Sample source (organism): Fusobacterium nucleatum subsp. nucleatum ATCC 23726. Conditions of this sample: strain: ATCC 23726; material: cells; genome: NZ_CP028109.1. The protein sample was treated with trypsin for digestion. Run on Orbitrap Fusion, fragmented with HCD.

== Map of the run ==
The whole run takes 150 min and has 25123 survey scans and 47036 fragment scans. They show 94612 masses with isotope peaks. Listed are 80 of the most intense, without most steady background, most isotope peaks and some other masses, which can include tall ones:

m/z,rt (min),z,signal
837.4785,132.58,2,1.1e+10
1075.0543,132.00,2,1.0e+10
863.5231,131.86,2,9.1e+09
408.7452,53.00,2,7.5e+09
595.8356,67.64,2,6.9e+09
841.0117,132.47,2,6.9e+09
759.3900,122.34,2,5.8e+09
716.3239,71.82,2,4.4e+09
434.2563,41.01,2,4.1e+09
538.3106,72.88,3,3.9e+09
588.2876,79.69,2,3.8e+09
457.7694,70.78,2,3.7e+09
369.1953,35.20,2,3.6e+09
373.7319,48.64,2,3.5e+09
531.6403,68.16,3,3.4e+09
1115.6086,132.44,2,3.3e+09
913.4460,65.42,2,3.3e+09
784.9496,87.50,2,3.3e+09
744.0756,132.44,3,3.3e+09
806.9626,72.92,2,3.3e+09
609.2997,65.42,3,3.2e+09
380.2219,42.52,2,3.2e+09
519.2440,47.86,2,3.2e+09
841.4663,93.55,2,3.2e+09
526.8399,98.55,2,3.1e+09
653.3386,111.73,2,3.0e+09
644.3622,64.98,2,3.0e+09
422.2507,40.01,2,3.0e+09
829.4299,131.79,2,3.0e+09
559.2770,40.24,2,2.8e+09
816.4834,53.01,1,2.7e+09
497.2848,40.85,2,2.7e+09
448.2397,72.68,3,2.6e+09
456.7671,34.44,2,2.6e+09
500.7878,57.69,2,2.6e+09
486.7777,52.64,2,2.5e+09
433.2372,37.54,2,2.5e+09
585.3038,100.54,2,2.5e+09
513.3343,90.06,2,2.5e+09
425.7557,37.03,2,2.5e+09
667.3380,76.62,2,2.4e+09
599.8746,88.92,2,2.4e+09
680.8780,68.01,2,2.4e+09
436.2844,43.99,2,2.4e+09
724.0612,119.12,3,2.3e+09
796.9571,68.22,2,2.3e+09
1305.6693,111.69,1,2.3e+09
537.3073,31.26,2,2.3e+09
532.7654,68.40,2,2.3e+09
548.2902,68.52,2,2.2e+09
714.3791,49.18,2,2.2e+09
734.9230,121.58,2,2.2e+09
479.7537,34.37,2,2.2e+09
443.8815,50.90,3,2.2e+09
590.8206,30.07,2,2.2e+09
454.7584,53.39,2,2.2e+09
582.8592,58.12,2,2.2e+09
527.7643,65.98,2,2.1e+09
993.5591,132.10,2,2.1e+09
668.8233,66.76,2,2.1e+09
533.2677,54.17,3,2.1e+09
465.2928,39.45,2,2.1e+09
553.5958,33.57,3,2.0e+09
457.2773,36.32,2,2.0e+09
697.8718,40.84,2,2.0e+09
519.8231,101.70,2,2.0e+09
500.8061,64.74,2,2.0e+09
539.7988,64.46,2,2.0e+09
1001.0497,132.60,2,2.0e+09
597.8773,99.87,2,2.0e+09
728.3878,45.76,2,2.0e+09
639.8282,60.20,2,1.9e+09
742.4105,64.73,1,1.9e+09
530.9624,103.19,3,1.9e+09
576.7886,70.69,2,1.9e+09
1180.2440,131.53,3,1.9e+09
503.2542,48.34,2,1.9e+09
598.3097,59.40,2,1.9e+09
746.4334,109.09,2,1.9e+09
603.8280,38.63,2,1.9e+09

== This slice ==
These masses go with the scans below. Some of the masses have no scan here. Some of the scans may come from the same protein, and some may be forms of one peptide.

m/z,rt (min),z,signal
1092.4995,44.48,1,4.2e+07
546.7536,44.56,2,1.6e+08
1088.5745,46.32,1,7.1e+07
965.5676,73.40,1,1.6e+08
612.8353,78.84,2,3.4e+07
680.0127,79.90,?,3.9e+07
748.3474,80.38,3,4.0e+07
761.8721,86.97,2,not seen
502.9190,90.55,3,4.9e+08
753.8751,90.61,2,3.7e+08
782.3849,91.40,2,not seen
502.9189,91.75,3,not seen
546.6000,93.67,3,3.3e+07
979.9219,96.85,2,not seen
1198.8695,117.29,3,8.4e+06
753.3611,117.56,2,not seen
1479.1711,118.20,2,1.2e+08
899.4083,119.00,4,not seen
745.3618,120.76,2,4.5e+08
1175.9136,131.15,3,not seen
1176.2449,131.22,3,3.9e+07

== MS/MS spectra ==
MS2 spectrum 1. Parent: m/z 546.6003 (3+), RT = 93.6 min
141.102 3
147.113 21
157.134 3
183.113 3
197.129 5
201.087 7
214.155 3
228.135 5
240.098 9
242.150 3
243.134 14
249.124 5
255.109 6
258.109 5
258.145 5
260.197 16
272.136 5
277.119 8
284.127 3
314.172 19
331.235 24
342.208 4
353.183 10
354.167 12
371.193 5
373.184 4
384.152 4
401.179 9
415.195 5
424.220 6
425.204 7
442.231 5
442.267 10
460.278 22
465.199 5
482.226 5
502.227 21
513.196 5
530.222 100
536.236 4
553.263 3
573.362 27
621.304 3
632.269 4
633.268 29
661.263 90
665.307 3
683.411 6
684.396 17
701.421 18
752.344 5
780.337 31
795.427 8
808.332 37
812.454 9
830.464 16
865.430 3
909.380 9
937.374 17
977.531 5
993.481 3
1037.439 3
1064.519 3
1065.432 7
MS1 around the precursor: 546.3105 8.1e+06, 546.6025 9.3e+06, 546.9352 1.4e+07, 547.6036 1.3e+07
Proposed sequence: DREEMFEQLEALK
Chance of being right: 99%
Ion assignments: 530.222 -> b4; 661.263 -> b5; 808.332 -> b6; 780.337 -> a6; 633.268 -> a5; 573.362 -> y5; 331.235 -> y3; 460.278 -> y4; 502.227 -> a4; 147.113 -> y1; 314.172 -> int(LEA); 701.421 -> y6; 937.374 -> b7; 684.396 -> y6-NH3; 260.197 -> y2; 830.464 -> y7; 243.134 -> int(LE); 353.183 -> int(EQL-H2O); 442.267 -> y4-H2O; 812.454 -> y7-H2O; 401.179 -> b3; 240.098 -> int(EQ-H2O); 909.380 -> a7; 277.119 -> int(FE); 1065.432 -> b8; 201.087 -> int(EA); 683.411 -> y6-H2O; 255.109 -> b2-NH3; 513.196 -> b4-NH3; 371.193 -> int(EQL); 258.109 -> int(EQ); 442.231 -> int(QLEA); 272.136 -> b2; 415.195 -> int(REE); 977.531 -> y8; 249.124 -> int(FE-CO); 373.184 -> a3; 384.152 -> b3-NH3; 342.208 -> y6-H2O++; 242.150 -> int(QL); 1037.439 -> a8; 214.155 -> int(QL-CO)

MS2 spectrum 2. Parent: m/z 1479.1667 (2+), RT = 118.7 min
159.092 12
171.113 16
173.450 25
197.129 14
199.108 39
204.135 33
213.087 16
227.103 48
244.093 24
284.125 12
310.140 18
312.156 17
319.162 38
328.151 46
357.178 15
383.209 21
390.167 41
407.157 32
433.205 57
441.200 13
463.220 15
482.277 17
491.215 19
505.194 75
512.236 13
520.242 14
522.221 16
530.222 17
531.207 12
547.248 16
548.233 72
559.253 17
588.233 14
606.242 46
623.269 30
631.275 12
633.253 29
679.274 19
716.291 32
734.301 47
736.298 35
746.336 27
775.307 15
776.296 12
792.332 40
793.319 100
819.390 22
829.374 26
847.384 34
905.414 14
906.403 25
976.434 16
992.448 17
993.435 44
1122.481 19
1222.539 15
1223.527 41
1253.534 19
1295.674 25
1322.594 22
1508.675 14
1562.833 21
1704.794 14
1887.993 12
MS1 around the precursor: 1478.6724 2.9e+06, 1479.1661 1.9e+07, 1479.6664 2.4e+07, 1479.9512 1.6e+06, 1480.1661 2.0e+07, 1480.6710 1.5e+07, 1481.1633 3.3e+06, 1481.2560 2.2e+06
Proposed sequence: TPEYDQLFSGDPVWVTESIGGMN[+0.9840]NDGK
Chance of being right: 85%
Alternatives: TPEYDQLFSGDPVWVTESIGGMNN[+0.9840]DGK 10%
The peaks do not settle the modification site.
Ion assignments under the best match: 793.319 -> y8; 505.194 -> int(PEYD); 548.233 -> y5; 433.205 -> y4; 227.103 -> int(PE); 734.301 -> b6; 328.151 -> b3; 606.242 -> b5; 993.435 -> y10; 390.167 -> int(PEY); 1223.527 -> y12; 199.108 -> b2; 319.162 -> y3; 736.298 -> y7; 847.384 -> b7; 204.135 -> y2; 716.291 -> b6-H2O; 407.157 -> int(YDQ); 633.253 -> int(PEYDQ); 746.336 -> int(PEYDQL); 829.374 -> b7-H2O; 906.403 -> y9; 244.093 -> int(DQ); 1322.594 -> y13; 819.390 -> a7; 383.209 -> int(PVW); 1122.481 -> y11; 491.215 -> b4; 1253.534 -> b11; 679.274 -> y6; 310.140 -> b3-H2O; 482.277 -> int(PVWV); 312.156 -> int(DPV); 530.222 -> y5-H2O; 171.113 -> a2; 213.087 -> int(DP); 357.178 -> int(DQL); 463.220 -> a4; 775.307 -> y8-H2O; 588.233 -> b5-H2O; 1508.675 -> y14; 1704.794 -> y16; 197.129 -> int(PV); 520.242 -> int(YDQL); 159.092 -> imm W; 776.296 -> y8-NH3; 531.207 -> y5-NH3

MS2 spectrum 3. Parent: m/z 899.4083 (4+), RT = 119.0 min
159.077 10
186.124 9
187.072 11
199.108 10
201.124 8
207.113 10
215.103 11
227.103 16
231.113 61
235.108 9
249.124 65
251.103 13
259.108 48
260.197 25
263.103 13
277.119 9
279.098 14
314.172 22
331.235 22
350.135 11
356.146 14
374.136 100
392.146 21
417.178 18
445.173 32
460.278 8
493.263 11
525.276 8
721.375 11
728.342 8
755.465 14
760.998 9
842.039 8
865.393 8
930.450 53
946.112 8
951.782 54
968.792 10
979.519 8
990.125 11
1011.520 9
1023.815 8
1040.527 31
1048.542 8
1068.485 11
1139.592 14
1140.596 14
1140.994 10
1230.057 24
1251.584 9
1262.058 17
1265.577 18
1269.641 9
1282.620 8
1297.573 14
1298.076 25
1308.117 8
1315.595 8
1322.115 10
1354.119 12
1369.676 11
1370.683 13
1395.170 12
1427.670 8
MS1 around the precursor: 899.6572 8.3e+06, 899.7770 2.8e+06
Proposed sequence: EFDAYDPEEMTEDVIRDREEM[+15.9949]FEQLEALK selected as M+1
Chance of being right: 85%
Ion assignments: 374.136 -> b3-H2O; 249.124 -> a2; 951.782 -> y23+++; 259.108 -> b2-H2O; 445.173 -> b4-H2O; 260.197 -> y2; 331.235 -> y3; 314.172 -> int(LEA); 392.146 -> b3; 356.146 -> int(PEE); 350.135 -> int(DAY); 990.125 -> y24+++; 1011.520 -> y16++; 277.119 -> b2; 979.519 -> y16-CH4SO++; 460.278 -> y4

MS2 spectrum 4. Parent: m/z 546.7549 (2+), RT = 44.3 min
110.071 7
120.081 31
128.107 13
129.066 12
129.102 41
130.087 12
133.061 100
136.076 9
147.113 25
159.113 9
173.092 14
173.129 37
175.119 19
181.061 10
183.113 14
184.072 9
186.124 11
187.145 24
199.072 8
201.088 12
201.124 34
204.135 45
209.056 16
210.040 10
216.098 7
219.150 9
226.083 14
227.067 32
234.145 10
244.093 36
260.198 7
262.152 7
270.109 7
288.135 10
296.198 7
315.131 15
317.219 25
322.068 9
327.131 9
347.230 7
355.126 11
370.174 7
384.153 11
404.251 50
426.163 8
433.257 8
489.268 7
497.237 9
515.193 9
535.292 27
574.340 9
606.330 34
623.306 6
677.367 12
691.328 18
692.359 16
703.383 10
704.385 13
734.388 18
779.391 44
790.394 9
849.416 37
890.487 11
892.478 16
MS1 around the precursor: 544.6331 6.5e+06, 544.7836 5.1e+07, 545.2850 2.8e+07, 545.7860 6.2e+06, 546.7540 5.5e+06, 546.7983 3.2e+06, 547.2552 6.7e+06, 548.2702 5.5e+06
Proposed sequence: DQN[+0.9840]GAAMSLGK
Chance of being right: 99%
Ion assignments: 404.251 -> y4; 204.135 -> y2; 129.102 -> y1-H2O; 849.416 -> y9; 244.093 -> b2; 606.330 -> y6; 227.067 -> b2-NH3; 535.292 -> y5; 147.113 -> y1; 317.219 -> y3; 734.388 -> y8; 315.131 -> int(N[+0.9840]GAA); 226.083 -> b2-H2O; 677.367 -> y7; 130.087 -> y1-NH3; 186.124 -> y2-H2O; 216.098 -> a2

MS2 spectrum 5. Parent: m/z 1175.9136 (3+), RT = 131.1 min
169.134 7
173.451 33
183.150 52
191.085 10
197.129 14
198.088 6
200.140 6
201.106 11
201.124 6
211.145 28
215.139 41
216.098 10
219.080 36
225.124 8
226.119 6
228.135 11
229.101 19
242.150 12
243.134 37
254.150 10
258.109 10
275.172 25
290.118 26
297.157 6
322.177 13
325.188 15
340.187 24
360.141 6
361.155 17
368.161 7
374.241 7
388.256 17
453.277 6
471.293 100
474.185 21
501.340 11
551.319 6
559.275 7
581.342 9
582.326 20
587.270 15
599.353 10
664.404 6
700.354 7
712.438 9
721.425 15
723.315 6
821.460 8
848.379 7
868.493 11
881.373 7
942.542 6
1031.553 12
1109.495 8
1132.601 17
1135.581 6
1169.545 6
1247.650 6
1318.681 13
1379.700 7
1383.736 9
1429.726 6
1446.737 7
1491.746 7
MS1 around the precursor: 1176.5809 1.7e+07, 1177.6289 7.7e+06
Proposed sequence: M[+15.9949]AAAYGFDIGRPAETAQEAIQWTYFGYLGAIK
Chance of being right: 90%
Ion assignments: 219.080 -> b2; 290.118 -> b3; 1132.601 -> y10; 388.256 -> y4; 361.155 -> b4; 721.425 -> y7; 1318.681 -> y11; 242.150 -> int(LGA); 1031.553 -> y9; 868.493 -> y8; 501.340 -> y5; 191.085 -> a2; 368.161 -> int(YGF); 1446.737 -> y12; 1429.726 -> y12-NH3; 226.119 -> b3-CH4SO; 1169.545 -> b11; 664.404 -> y6; 297.157 -> b4-CH4SO

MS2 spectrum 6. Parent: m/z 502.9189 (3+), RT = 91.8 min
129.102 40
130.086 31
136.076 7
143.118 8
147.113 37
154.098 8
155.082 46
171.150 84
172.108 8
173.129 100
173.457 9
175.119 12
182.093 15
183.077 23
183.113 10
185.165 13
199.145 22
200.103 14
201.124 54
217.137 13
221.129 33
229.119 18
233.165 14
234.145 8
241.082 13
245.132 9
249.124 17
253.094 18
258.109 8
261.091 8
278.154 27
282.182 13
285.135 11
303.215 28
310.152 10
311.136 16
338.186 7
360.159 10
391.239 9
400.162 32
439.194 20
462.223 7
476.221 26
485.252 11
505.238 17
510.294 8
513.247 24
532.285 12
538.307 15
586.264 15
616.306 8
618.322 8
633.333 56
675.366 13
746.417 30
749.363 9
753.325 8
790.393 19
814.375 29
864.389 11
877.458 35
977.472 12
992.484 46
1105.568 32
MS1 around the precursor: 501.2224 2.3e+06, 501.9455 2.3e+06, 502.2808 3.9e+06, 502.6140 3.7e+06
Proposed sequence: QAQEFIDHFIMK
Chance of being right: 99%
Ion assignments: 129.102 -> y1-H2O; 147.113 -> y1; 400.162 -> int(DHF); 130.086 -> y1-NH3; 814.375 -> b7-H2O; 278.154 -> y2; 476.221 -> b8-H2O++; 513.247 -> int(FIDH); 183.077 -> b2-NH3; 439.194 -> b4-H2O; 790.393 -> y6; 311.136 -> b3-NH3; 182.093 -> b2-H2O; 538.307 -> y4; 586.264 -> b5-H2O; 200.103 -> b2; 675.366 -> y5; 310.152 -> b3-H2O; 391.239 -> y3; 172.108 -> a2; 338.186 -> y5++
Probably co-isolated: VVTVIDMITNDRK, 3+, precursor 501.94. Ions: 199.145 -> b2; 303.215 -> y2; 532.285 -> y4; 633.333 -> y5; 746.417 -> y6; 877.458 -> y7; 992.484 -> y8; 1105.568 -> y9

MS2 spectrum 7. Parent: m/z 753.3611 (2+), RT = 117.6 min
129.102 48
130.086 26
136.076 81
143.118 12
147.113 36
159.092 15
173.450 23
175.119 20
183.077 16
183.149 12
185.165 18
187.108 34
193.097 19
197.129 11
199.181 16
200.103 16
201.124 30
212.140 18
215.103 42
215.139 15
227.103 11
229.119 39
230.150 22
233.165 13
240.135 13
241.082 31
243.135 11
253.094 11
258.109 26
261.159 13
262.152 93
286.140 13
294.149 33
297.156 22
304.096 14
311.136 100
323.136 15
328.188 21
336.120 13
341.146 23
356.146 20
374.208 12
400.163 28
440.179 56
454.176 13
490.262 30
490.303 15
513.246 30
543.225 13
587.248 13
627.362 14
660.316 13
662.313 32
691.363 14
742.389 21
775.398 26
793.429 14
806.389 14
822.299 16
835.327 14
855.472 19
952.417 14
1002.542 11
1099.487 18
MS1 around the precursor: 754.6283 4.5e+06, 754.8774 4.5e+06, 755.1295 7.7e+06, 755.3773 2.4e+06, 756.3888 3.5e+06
Proposed sequence: [-17.0265]-QAQEFIDHFIM[+15.9949]K
Chance of being right: 99%
Ion assignments: 311.136 -> b3; 440.179 -> b4; 129.102 -> y1-H2O; 147.113 -> y1; 294.149 -> y2; 513.246 -> int(FIDH); 400.163 -> int(DHF); 130.086 -> y1-NH3; 230.150 -> y2-CH4SO; 742.389 -> y6-CH4SO; 855.472 -> y7-CH4SO; 1099.487 -> b9; 183.077 -> b2; 490.303 -> y4-CH4SO; 952.417 -> b8; 691.363 -> y5; 806.389 -> y6; 627.362 -> y5-CH4SO; 587.248 -> b5; 1002.542 -> y8-CH4SO

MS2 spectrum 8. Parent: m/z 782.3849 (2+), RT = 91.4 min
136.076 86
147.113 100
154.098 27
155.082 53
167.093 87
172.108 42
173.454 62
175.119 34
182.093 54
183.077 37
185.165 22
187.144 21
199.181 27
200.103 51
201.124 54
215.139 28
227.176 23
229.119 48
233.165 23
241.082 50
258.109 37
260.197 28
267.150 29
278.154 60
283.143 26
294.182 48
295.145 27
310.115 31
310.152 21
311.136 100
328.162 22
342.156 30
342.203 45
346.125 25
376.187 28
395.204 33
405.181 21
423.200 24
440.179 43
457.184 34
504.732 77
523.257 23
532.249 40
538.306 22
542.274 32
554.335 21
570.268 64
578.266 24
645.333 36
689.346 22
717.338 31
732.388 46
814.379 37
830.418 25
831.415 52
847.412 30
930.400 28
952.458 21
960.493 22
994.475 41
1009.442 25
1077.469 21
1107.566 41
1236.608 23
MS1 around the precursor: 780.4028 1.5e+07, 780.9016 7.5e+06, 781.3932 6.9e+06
Against scan 6, this peptide measures about 57.02 Da heavier. Shared peaks include scan 6's b2, y1, y2 and y4. Moved by the same mass: that scan's y5 to 732.388, y6 to 847.412.
Proposed sequence: QAQEFIDH[+57.0215]FIMK
Chance of being right: 75%
Ion assignments: 311.136 -> b3-NH3; 147.113 -> y1; 504.732 -> b8-H2O++; 570.268 -> int(FIDH[+57.0215]); 278.154 -> y2; 182.093 -> b2-H2O; 200.103 -> b2; 732.388 -> y5; 440.179 -> b4-NH3; 172.108 -> a2; 1107.566 -> y8; 814.379 -> b7-H2O; 183.077 -> b2-NH3; 457.184 -> int(DH[+57.0215]F); 847.412 -> y6; 376.187 -> int(FID); 1009.442 -> b8-NH3; 423.200 -> int(IDH[+57.0215]); 578.266 -> b9-H2O++; 1236.608 -> y9; 538.306 -> y4; 328.162 -> b3; 960.493 -> y7; 310.152 -> b3-H2O

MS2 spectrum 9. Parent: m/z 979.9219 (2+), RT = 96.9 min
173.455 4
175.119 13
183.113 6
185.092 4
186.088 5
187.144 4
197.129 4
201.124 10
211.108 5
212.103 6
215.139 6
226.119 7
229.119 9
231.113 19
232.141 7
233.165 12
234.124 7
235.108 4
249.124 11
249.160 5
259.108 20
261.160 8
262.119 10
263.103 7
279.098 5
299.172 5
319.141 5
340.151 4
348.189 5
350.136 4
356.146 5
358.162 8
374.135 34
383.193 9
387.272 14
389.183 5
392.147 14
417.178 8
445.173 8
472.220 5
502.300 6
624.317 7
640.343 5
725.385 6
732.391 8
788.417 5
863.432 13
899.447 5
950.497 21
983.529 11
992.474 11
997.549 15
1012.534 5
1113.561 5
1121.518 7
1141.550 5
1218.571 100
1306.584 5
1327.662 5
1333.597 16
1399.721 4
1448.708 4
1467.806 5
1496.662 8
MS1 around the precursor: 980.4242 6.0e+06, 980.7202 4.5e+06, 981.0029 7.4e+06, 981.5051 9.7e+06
Proposed sequence: EFDAYDPEEMTEDVIR
Chance of being right: 99%
Ion assignments: 1218.571 -> y10; 374.135 -> b3-H2O; 259.108 -> b2-H2O; 1333.597 -> y11; 387.272 -> y3; 392.147 -> b3; 863.432 -> y7; 175.119 -> y1; 992.474 -> y8; 249.124 -> a2; 445.173 -> b4-H2O; 1496.662 -> y12; 732.391 -> y6; 1121.518 -> y9; 263.103 -> int(FD); 502.300 -> y4; 356.146 -> int(PEE); 279.098 -> int(YD); 350.136 -> int(DAY); 235.108 -> int(AY)

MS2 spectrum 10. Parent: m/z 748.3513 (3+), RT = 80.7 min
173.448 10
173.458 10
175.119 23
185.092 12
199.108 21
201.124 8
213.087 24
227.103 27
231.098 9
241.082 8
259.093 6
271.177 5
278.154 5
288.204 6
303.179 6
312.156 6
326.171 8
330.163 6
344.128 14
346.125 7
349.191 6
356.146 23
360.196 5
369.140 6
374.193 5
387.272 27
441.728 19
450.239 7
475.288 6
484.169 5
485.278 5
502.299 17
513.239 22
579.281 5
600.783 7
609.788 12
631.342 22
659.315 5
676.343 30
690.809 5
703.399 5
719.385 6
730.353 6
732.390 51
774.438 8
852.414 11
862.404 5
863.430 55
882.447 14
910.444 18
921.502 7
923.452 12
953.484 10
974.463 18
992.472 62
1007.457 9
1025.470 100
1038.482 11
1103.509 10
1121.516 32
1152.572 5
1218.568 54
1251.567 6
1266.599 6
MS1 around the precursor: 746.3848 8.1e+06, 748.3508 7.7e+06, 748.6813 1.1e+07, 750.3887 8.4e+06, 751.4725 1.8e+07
Against scan 9, this peptide measures about 284.20 Da heavier. Shared peaks include scan 9's y1, y3, y4, y6, y7, y8, y9 and y10. Shifted by that mass: scan 9's b3 to 676.343 (b5 here).
Proposed sequence: KREFDAYDPEEMTEDVIR
Chance of being right: 99%
Ion assignments: 1025.470 -> b8; 992.472 -> y8; 863.430 -> y7; 1218.568 -> y10; 732.390 -> y6; 1121.516 -> y9; 676.343 -> b5; 387.272 -> y3; 227.103 -> int(PE); 213.087 -> int(DP); 356.146 -> int(PEE); 175.119 -> y1; 631.342 -> y5; 513.239 -> b8++; 199.108 -> int(PE-CO); 910.444 -> b7; 974.463 -> y8-H2O; 502.299 -> y4; 882.447 -> a7; 609.788 -> y10++; 185.092 -> int(DP-CO); 1103.509 -> y9-H2O; 1007.457 -> b8-H2O; 231.098 -> int(TE); 241.082 -> int(EE-H2O); 600.783 -> y10-H2O++; 346.125 -> int(TED); 1251.567 -> b10; 330.163 -> b5-NH3++; 288.204 -> y2; 730.353 -> b6-NH3; 259.093 -> int(EE); 485.278 -> y4-NH3; 271.177 -> y2-NH3; 374.193 -> b6++; 690.809 -> b11++; 659.315 -> b5-NH3

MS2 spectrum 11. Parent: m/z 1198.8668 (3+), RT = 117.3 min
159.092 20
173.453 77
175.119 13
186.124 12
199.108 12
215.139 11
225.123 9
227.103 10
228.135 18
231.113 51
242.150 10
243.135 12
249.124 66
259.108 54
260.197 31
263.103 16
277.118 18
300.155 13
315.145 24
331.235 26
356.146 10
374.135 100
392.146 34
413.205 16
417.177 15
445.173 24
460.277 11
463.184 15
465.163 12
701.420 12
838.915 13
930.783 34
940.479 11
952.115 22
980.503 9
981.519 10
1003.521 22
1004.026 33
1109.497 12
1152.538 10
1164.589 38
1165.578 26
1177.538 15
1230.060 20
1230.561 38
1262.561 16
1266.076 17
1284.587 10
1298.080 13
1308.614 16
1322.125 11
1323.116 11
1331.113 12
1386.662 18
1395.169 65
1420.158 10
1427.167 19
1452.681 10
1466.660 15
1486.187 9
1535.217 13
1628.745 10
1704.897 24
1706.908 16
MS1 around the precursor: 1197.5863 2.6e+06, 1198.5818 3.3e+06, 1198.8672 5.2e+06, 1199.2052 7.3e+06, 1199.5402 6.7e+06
Proposed sequence: EFDAYDPEEM[+15.9949]TEDVIRDREEMFEQLEALK selected as M+1
Chance of being right: 85%
Ion assignments: 374.135 -> b3-H2O; 249.124 -> a2; 1395.169 -> y23-CH4SO++; 259.108 -> b2-H2O; 392.146 -> b3; 1004.026 -> y16++ isotope; 260.197 -> y2; 331.235 -> y3; 445.173 -> b4-H2O; 1003.521 -> y16++; 1427.167 -> y23++; 277.118 -> b2; 463.184 -> b4; 465.163 -> int(DAYD); 701.420 -> y6; 460.277 -> y4; 356.146 -> int(PEE)

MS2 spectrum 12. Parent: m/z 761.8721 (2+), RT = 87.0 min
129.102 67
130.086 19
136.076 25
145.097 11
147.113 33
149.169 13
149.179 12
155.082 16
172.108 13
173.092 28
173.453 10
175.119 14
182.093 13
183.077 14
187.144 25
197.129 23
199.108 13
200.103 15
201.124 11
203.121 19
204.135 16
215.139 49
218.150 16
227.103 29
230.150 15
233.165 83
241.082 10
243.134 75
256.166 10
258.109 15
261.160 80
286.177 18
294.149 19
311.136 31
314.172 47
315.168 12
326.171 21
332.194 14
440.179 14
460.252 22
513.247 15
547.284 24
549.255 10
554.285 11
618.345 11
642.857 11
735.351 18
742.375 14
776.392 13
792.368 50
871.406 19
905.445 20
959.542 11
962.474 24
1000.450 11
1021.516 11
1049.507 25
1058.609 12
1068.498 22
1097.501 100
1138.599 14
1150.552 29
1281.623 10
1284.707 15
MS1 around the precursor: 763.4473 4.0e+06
Against scan 6, this peptide measures about 15.99 Da heavier. Shared peaks include that scan's b2 and y1. Shifted by that mass: scan 6's y2 to 294.149.
Proposed sequence: QAQEFIDHFIM[+15.9949]K
Chance of being right: 90%
Ion assignments: 129.102 -> y1-H2O; 147.113 -> y1; 311.136 -> b3-NH3; 1049.507 -> y8-NH3; 130.086 -> y1-NH3; 294.149 -> y2; 230.150 -> y2-CH4SO; 200.103 -> b2; 440.179 -> b4-NH3; 183.077 -> b2-NH3; 172.108 -> a2; 182.093 -> b2-H2O

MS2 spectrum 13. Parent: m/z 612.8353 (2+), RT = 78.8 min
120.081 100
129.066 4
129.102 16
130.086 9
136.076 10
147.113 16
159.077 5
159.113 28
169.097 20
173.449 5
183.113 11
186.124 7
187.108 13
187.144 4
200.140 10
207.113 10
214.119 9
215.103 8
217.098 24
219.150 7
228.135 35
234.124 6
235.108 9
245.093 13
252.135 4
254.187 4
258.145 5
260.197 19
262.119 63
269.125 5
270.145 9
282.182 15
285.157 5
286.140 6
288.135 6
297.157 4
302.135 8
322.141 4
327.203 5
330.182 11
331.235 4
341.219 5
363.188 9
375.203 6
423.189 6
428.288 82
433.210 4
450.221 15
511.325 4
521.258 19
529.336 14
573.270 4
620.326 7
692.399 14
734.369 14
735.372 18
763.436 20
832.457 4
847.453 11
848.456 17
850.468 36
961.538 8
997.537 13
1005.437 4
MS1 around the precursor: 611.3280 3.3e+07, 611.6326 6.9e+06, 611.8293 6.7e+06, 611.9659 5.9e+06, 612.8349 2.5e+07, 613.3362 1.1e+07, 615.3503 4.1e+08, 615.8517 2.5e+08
Proposed sequence: AGVFSAYTPAIK
Chance of being right: 99%
Ion assignments: 120.081 -> imm F; 428.288 -> y4; 850.468 -> y8; 228.135 -> b3; 217.098 -> int(FS-H2O); 169.097 -> int(PA); 763.436 -> y7; 260.197 -> y2; 147.113 -> y1; 129.102 -> y1-H2O; 282.182 -> int(PAI); 692.399 -> y6; 529.336 -> y5; 997.537 -> y9; 136.076 -> imm Y; 207.113 -> int(FS-CO); 200.140 -> a3; 235.108 -> int(FS); 130.086 -> y1-NH3; 270.145 -> int(TPA); 423.189 -> int(SAYT); 375.203 -> b4; 159.077 -> int(SA); 322.141 -> int(SAY); 511.325 -> y5-H2O; 433.210 -> int(AYTP); 252.135 -> int(TPA-H2O); 331.235 -> y3; 129.066 -> b2; 832.457 -> y8-H2O

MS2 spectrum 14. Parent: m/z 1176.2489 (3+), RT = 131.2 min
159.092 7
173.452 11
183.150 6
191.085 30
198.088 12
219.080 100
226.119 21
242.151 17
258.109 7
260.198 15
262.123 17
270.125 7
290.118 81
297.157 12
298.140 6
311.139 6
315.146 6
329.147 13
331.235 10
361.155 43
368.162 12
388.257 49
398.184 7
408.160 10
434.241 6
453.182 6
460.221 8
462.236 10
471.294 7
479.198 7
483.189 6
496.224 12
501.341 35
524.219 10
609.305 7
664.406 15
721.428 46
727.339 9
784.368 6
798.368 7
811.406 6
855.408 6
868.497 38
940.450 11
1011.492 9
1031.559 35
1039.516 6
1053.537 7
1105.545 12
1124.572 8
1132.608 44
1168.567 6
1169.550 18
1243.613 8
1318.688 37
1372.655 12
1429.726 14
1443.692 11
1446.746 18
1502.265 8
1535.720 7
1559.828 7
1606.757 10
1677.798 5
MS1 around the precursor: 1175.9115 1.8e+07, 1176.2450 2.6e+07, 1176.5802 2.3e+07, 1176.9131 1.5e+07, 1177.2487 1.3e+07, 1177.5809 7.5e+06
Proposed sequence: M[+15.9949]AAAYGFDIGRPAETAQEAIQWTYFGYLGAIK selected as M+1
Chance of being right: 95%
Ion assignments: 219.080 -> b2; 290.118 -> b3; 388.257 -> y4; 721.428 -> y7; 1132.608 -> y10; 361.155 -> b4; 868.497 -> y8; 1318.688 -> y11; 501.341 -> y5; 1031.559 -> y9; 191.085 -> a2; 226.119 -> b3-CH4SO; 1169.550 -> b11; 1446.746 -> y12; 262.123 -> a3; 242.151 -> int(IQ); 664.406 -> y6; 260.198 -> y2; 1429.726 -> y12-NH3; 329.147 -> int(AQE); 496.224 -> a5; 297.157 -> b4-CH4SO; 1105.545 -> b11-CH4SO; 368.162 -> int(YGF); 331.235 -> y3; 524.219 -> b5; 460.221 -> b5-CH4SO; 1559.828 -> y13; 159.092 -> imm W; 258.109 -> int(QE); 311.139 -> int(YF); 315.146 -> int(QW); 483.189 -> int(YGFD); 784.368 -> b15++; 298.140 -> int(PAE)

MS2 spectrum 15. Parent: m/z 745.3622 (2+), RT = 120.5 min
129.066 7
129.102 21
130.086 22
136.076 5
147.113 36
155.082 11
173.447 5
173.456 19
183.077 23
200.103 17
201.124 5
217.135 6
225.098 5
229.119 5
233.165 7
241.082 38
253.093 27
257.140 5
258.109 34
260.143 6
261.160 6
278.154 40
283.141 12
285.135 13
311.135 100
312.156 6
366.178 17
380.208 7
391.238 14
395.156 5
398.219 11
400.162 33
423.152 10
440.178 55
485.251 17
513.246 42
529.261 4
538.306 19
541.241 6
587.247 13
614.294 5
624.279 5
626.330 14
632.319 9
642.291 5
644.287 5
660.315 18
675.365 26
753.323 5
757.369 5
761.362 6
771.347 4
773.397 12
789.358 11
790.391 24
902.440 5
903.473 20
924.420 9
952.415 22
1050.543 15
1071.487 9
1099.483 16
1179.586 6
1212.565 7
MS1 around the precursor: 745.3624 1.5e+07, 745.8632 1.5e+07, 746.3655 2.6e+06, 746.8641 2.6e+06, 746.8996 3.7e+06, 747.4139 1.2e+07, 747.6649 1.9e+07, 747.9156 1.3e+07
Relative to scan 7, the neutral mass is about 16.00 Da lighter. The peaks in common include scan 7's b2, b3, b4, b5, b8, b9 and y1. Moved by the same mass: that scan's y2 to 278.154, y5 to 675.365, y6 to 790.391.
Proposed sequence: [-17.0265]-QAQEFIDHFIMK
Chance of being right: 99%
Ion assignments: 311.135 -> b3; 440.178 -> b4; 513.246 -> int(FIDH); 278.154 -> y2; 147.113 -> y1; 258.109 -> int(QE); 400.162 -> int(DHF); 253.093 -> int(DH); 675.365 -> y5; 790.391 -> y6; 183.077 -> b2; 130.086 -> y1-NH3; 952.415 -> b8; 129.102 -> y1-H2O; 903.473 -> y7; 538.306 -> y4; 366.178 -> int(IDH); 200.103 -> int(AQ); 1099.483 -> b9; 1050.543 -> y8; 391.238 -> y3; 285.135 -> int(HF); 587.247 -> b5; 283.141 -> a3; 398.219 -> int(HFI); 155.082 -> a2; 423.152 -> b4-NH3; 924.420 -> a8; 1071.487 -> a9; 233.165 -> int(FI-CO); 1212.565 -> b10; 260.143 -> y2-H2O; 1179.586 -> y9; 261.160 -> int(FI); 541.241 -> b9-H2O++; 225.098 -> int(DH-CO); 257.140 -> int(HF-CO); 201.124 -> int(ID-CO); 229.119 -> int(ID); 529.261 -> int(HFIM)

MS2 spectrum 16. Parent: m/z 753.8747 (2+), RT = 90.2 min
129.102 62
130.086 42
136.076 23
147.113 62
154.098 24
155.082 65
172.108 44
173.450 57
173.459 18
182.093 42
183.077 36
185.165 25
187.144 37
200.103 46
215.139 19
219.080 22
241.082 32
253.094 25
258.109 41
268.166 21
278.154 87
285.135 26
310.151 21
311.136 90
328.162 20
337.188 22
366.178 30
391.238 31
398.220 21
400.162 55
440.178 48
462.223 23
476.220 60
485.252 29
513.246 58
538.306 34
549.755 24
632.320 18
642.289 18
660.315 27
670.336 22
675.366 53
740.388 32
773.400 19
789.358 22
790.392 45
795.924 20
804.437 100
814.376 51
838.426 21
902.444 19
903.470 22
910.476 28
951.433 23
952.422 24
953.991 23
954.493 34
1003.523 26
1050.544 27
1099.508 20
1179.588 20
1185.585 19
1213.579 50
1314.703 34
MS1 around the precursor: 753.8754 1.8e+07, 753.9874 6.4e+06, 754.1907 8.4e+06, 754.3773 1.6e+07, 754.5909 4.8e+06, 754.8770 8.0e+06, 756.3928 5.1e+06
Same neutral mass as scan 6, at another charge, but 2 min earlier. Recurring here: that scan's b2, y1, y2, y3, y4, y5 and y6.
Proposed sequence: QAQEFIDHFIMK
Chance of being right: 99%
Ion assignments: 311.136 -> b3-NH3; 278.154 -> y2; 129.102 -> y1-H2O; 147.113 -> y1; 476.220 -> b8-H2O++; 513.246 -> int(FIDH); 400.162 -> int(DHF); 675.366 -> y5; 814.376 -> b7-H2O; 440.178 -> b4-NH3; 200.103 -> b2; 790.392 -> y6; 172.108 -> a2; 130.086 -> y1-NH3; 182.093 -> b2-H2O; 258.109 -> int(QE); 183.077 -> b2-NH3; 538.306 -> y4; 391.238 -> y3; 366.178 -> int(IDH); 1050.544 -> y8; 285.135 -> int(HF); 253.094 -> int(DH); 549.755 -> b9-H2O++; 952.422 -> b8-NH3; 951.433 -> b8-H2O; 903.470 -> y7; 398.220 -> int(HFI); 310.151 -> b3-H2O; 328.162 -> b3; 1179.588 -> y9

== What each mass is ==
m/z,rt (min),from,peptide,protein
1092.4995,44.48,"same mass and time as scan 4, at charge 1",DQN[+0.9840]GAAMSLGK,pflB
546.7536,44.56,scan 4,DQN[+0.9840]GAAMSLGK,pflB
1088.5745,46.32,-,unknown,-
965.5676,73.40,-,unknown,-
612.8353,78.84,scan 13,AGVFSAYTPAIK,pflB
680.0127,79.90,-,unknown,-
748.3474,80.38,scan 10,KREFDAYDPEEMTEDVIR,pflB
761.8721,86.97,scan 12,QAQEFIDHFIM[+15.9949]K,pflB
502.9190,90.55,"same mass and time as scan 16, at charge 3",QAQEFIDHFIMK,pflB
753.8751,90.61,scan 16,QAQEFIDHFIMK,pflB
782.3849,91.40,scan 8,QAQEFIDH[+57.0215]FIMK (uncertain),"pflB, if the peptide is right"
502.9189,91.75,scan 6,QAQEFIDHFIMK,pflB
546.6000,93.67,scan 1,DREEMFEQLEALK,pflB
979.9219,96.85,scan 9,EFDAYDPEEMTEDVIR,pflB
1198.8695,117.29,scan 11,EFDAYDPEEM[+15.9949]TEDVIRDREEMFEQLEALK selected as M+1,pflB
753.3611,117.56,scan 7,[-17.0265]-QAQEFIDHFIM[+15.9949]K,pflB
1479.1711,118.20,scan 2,TPEYDQLFSGDPVWVTESIGGMN[+0.9840]NDGK (site uncertain),pflB
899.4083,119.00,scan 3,EFDAYDPEEMTEDVIRDREEM[+15.9949]FEQLEALK selected as M+1,pflB
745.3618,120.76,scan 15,[-17.0265]-QAQEFIDHFIMK,pflB
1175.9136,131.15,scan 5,M[+15.9949]AAAYGFDIGRPAETAQEAIQWTYFGYLGAIK,pflB
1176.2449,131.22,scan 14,M[+15.9949]AAAYGFDIGRPAETAQEAIQWTYFGYLGAIK selected as M+1,pflB

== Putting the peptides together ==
- Scans 1, 2, 3, 4, 5, 6, 7, 9, 10, 11, 12, 13, 14, 15 and 16: 9 peptides of Formate acetyltransferase (pflB, D5RDZ7). These scans cover residues 138-149, 189-219, 224-266, 288-299 and 308-334 of its 743 residues. Scan 8 may belong here too.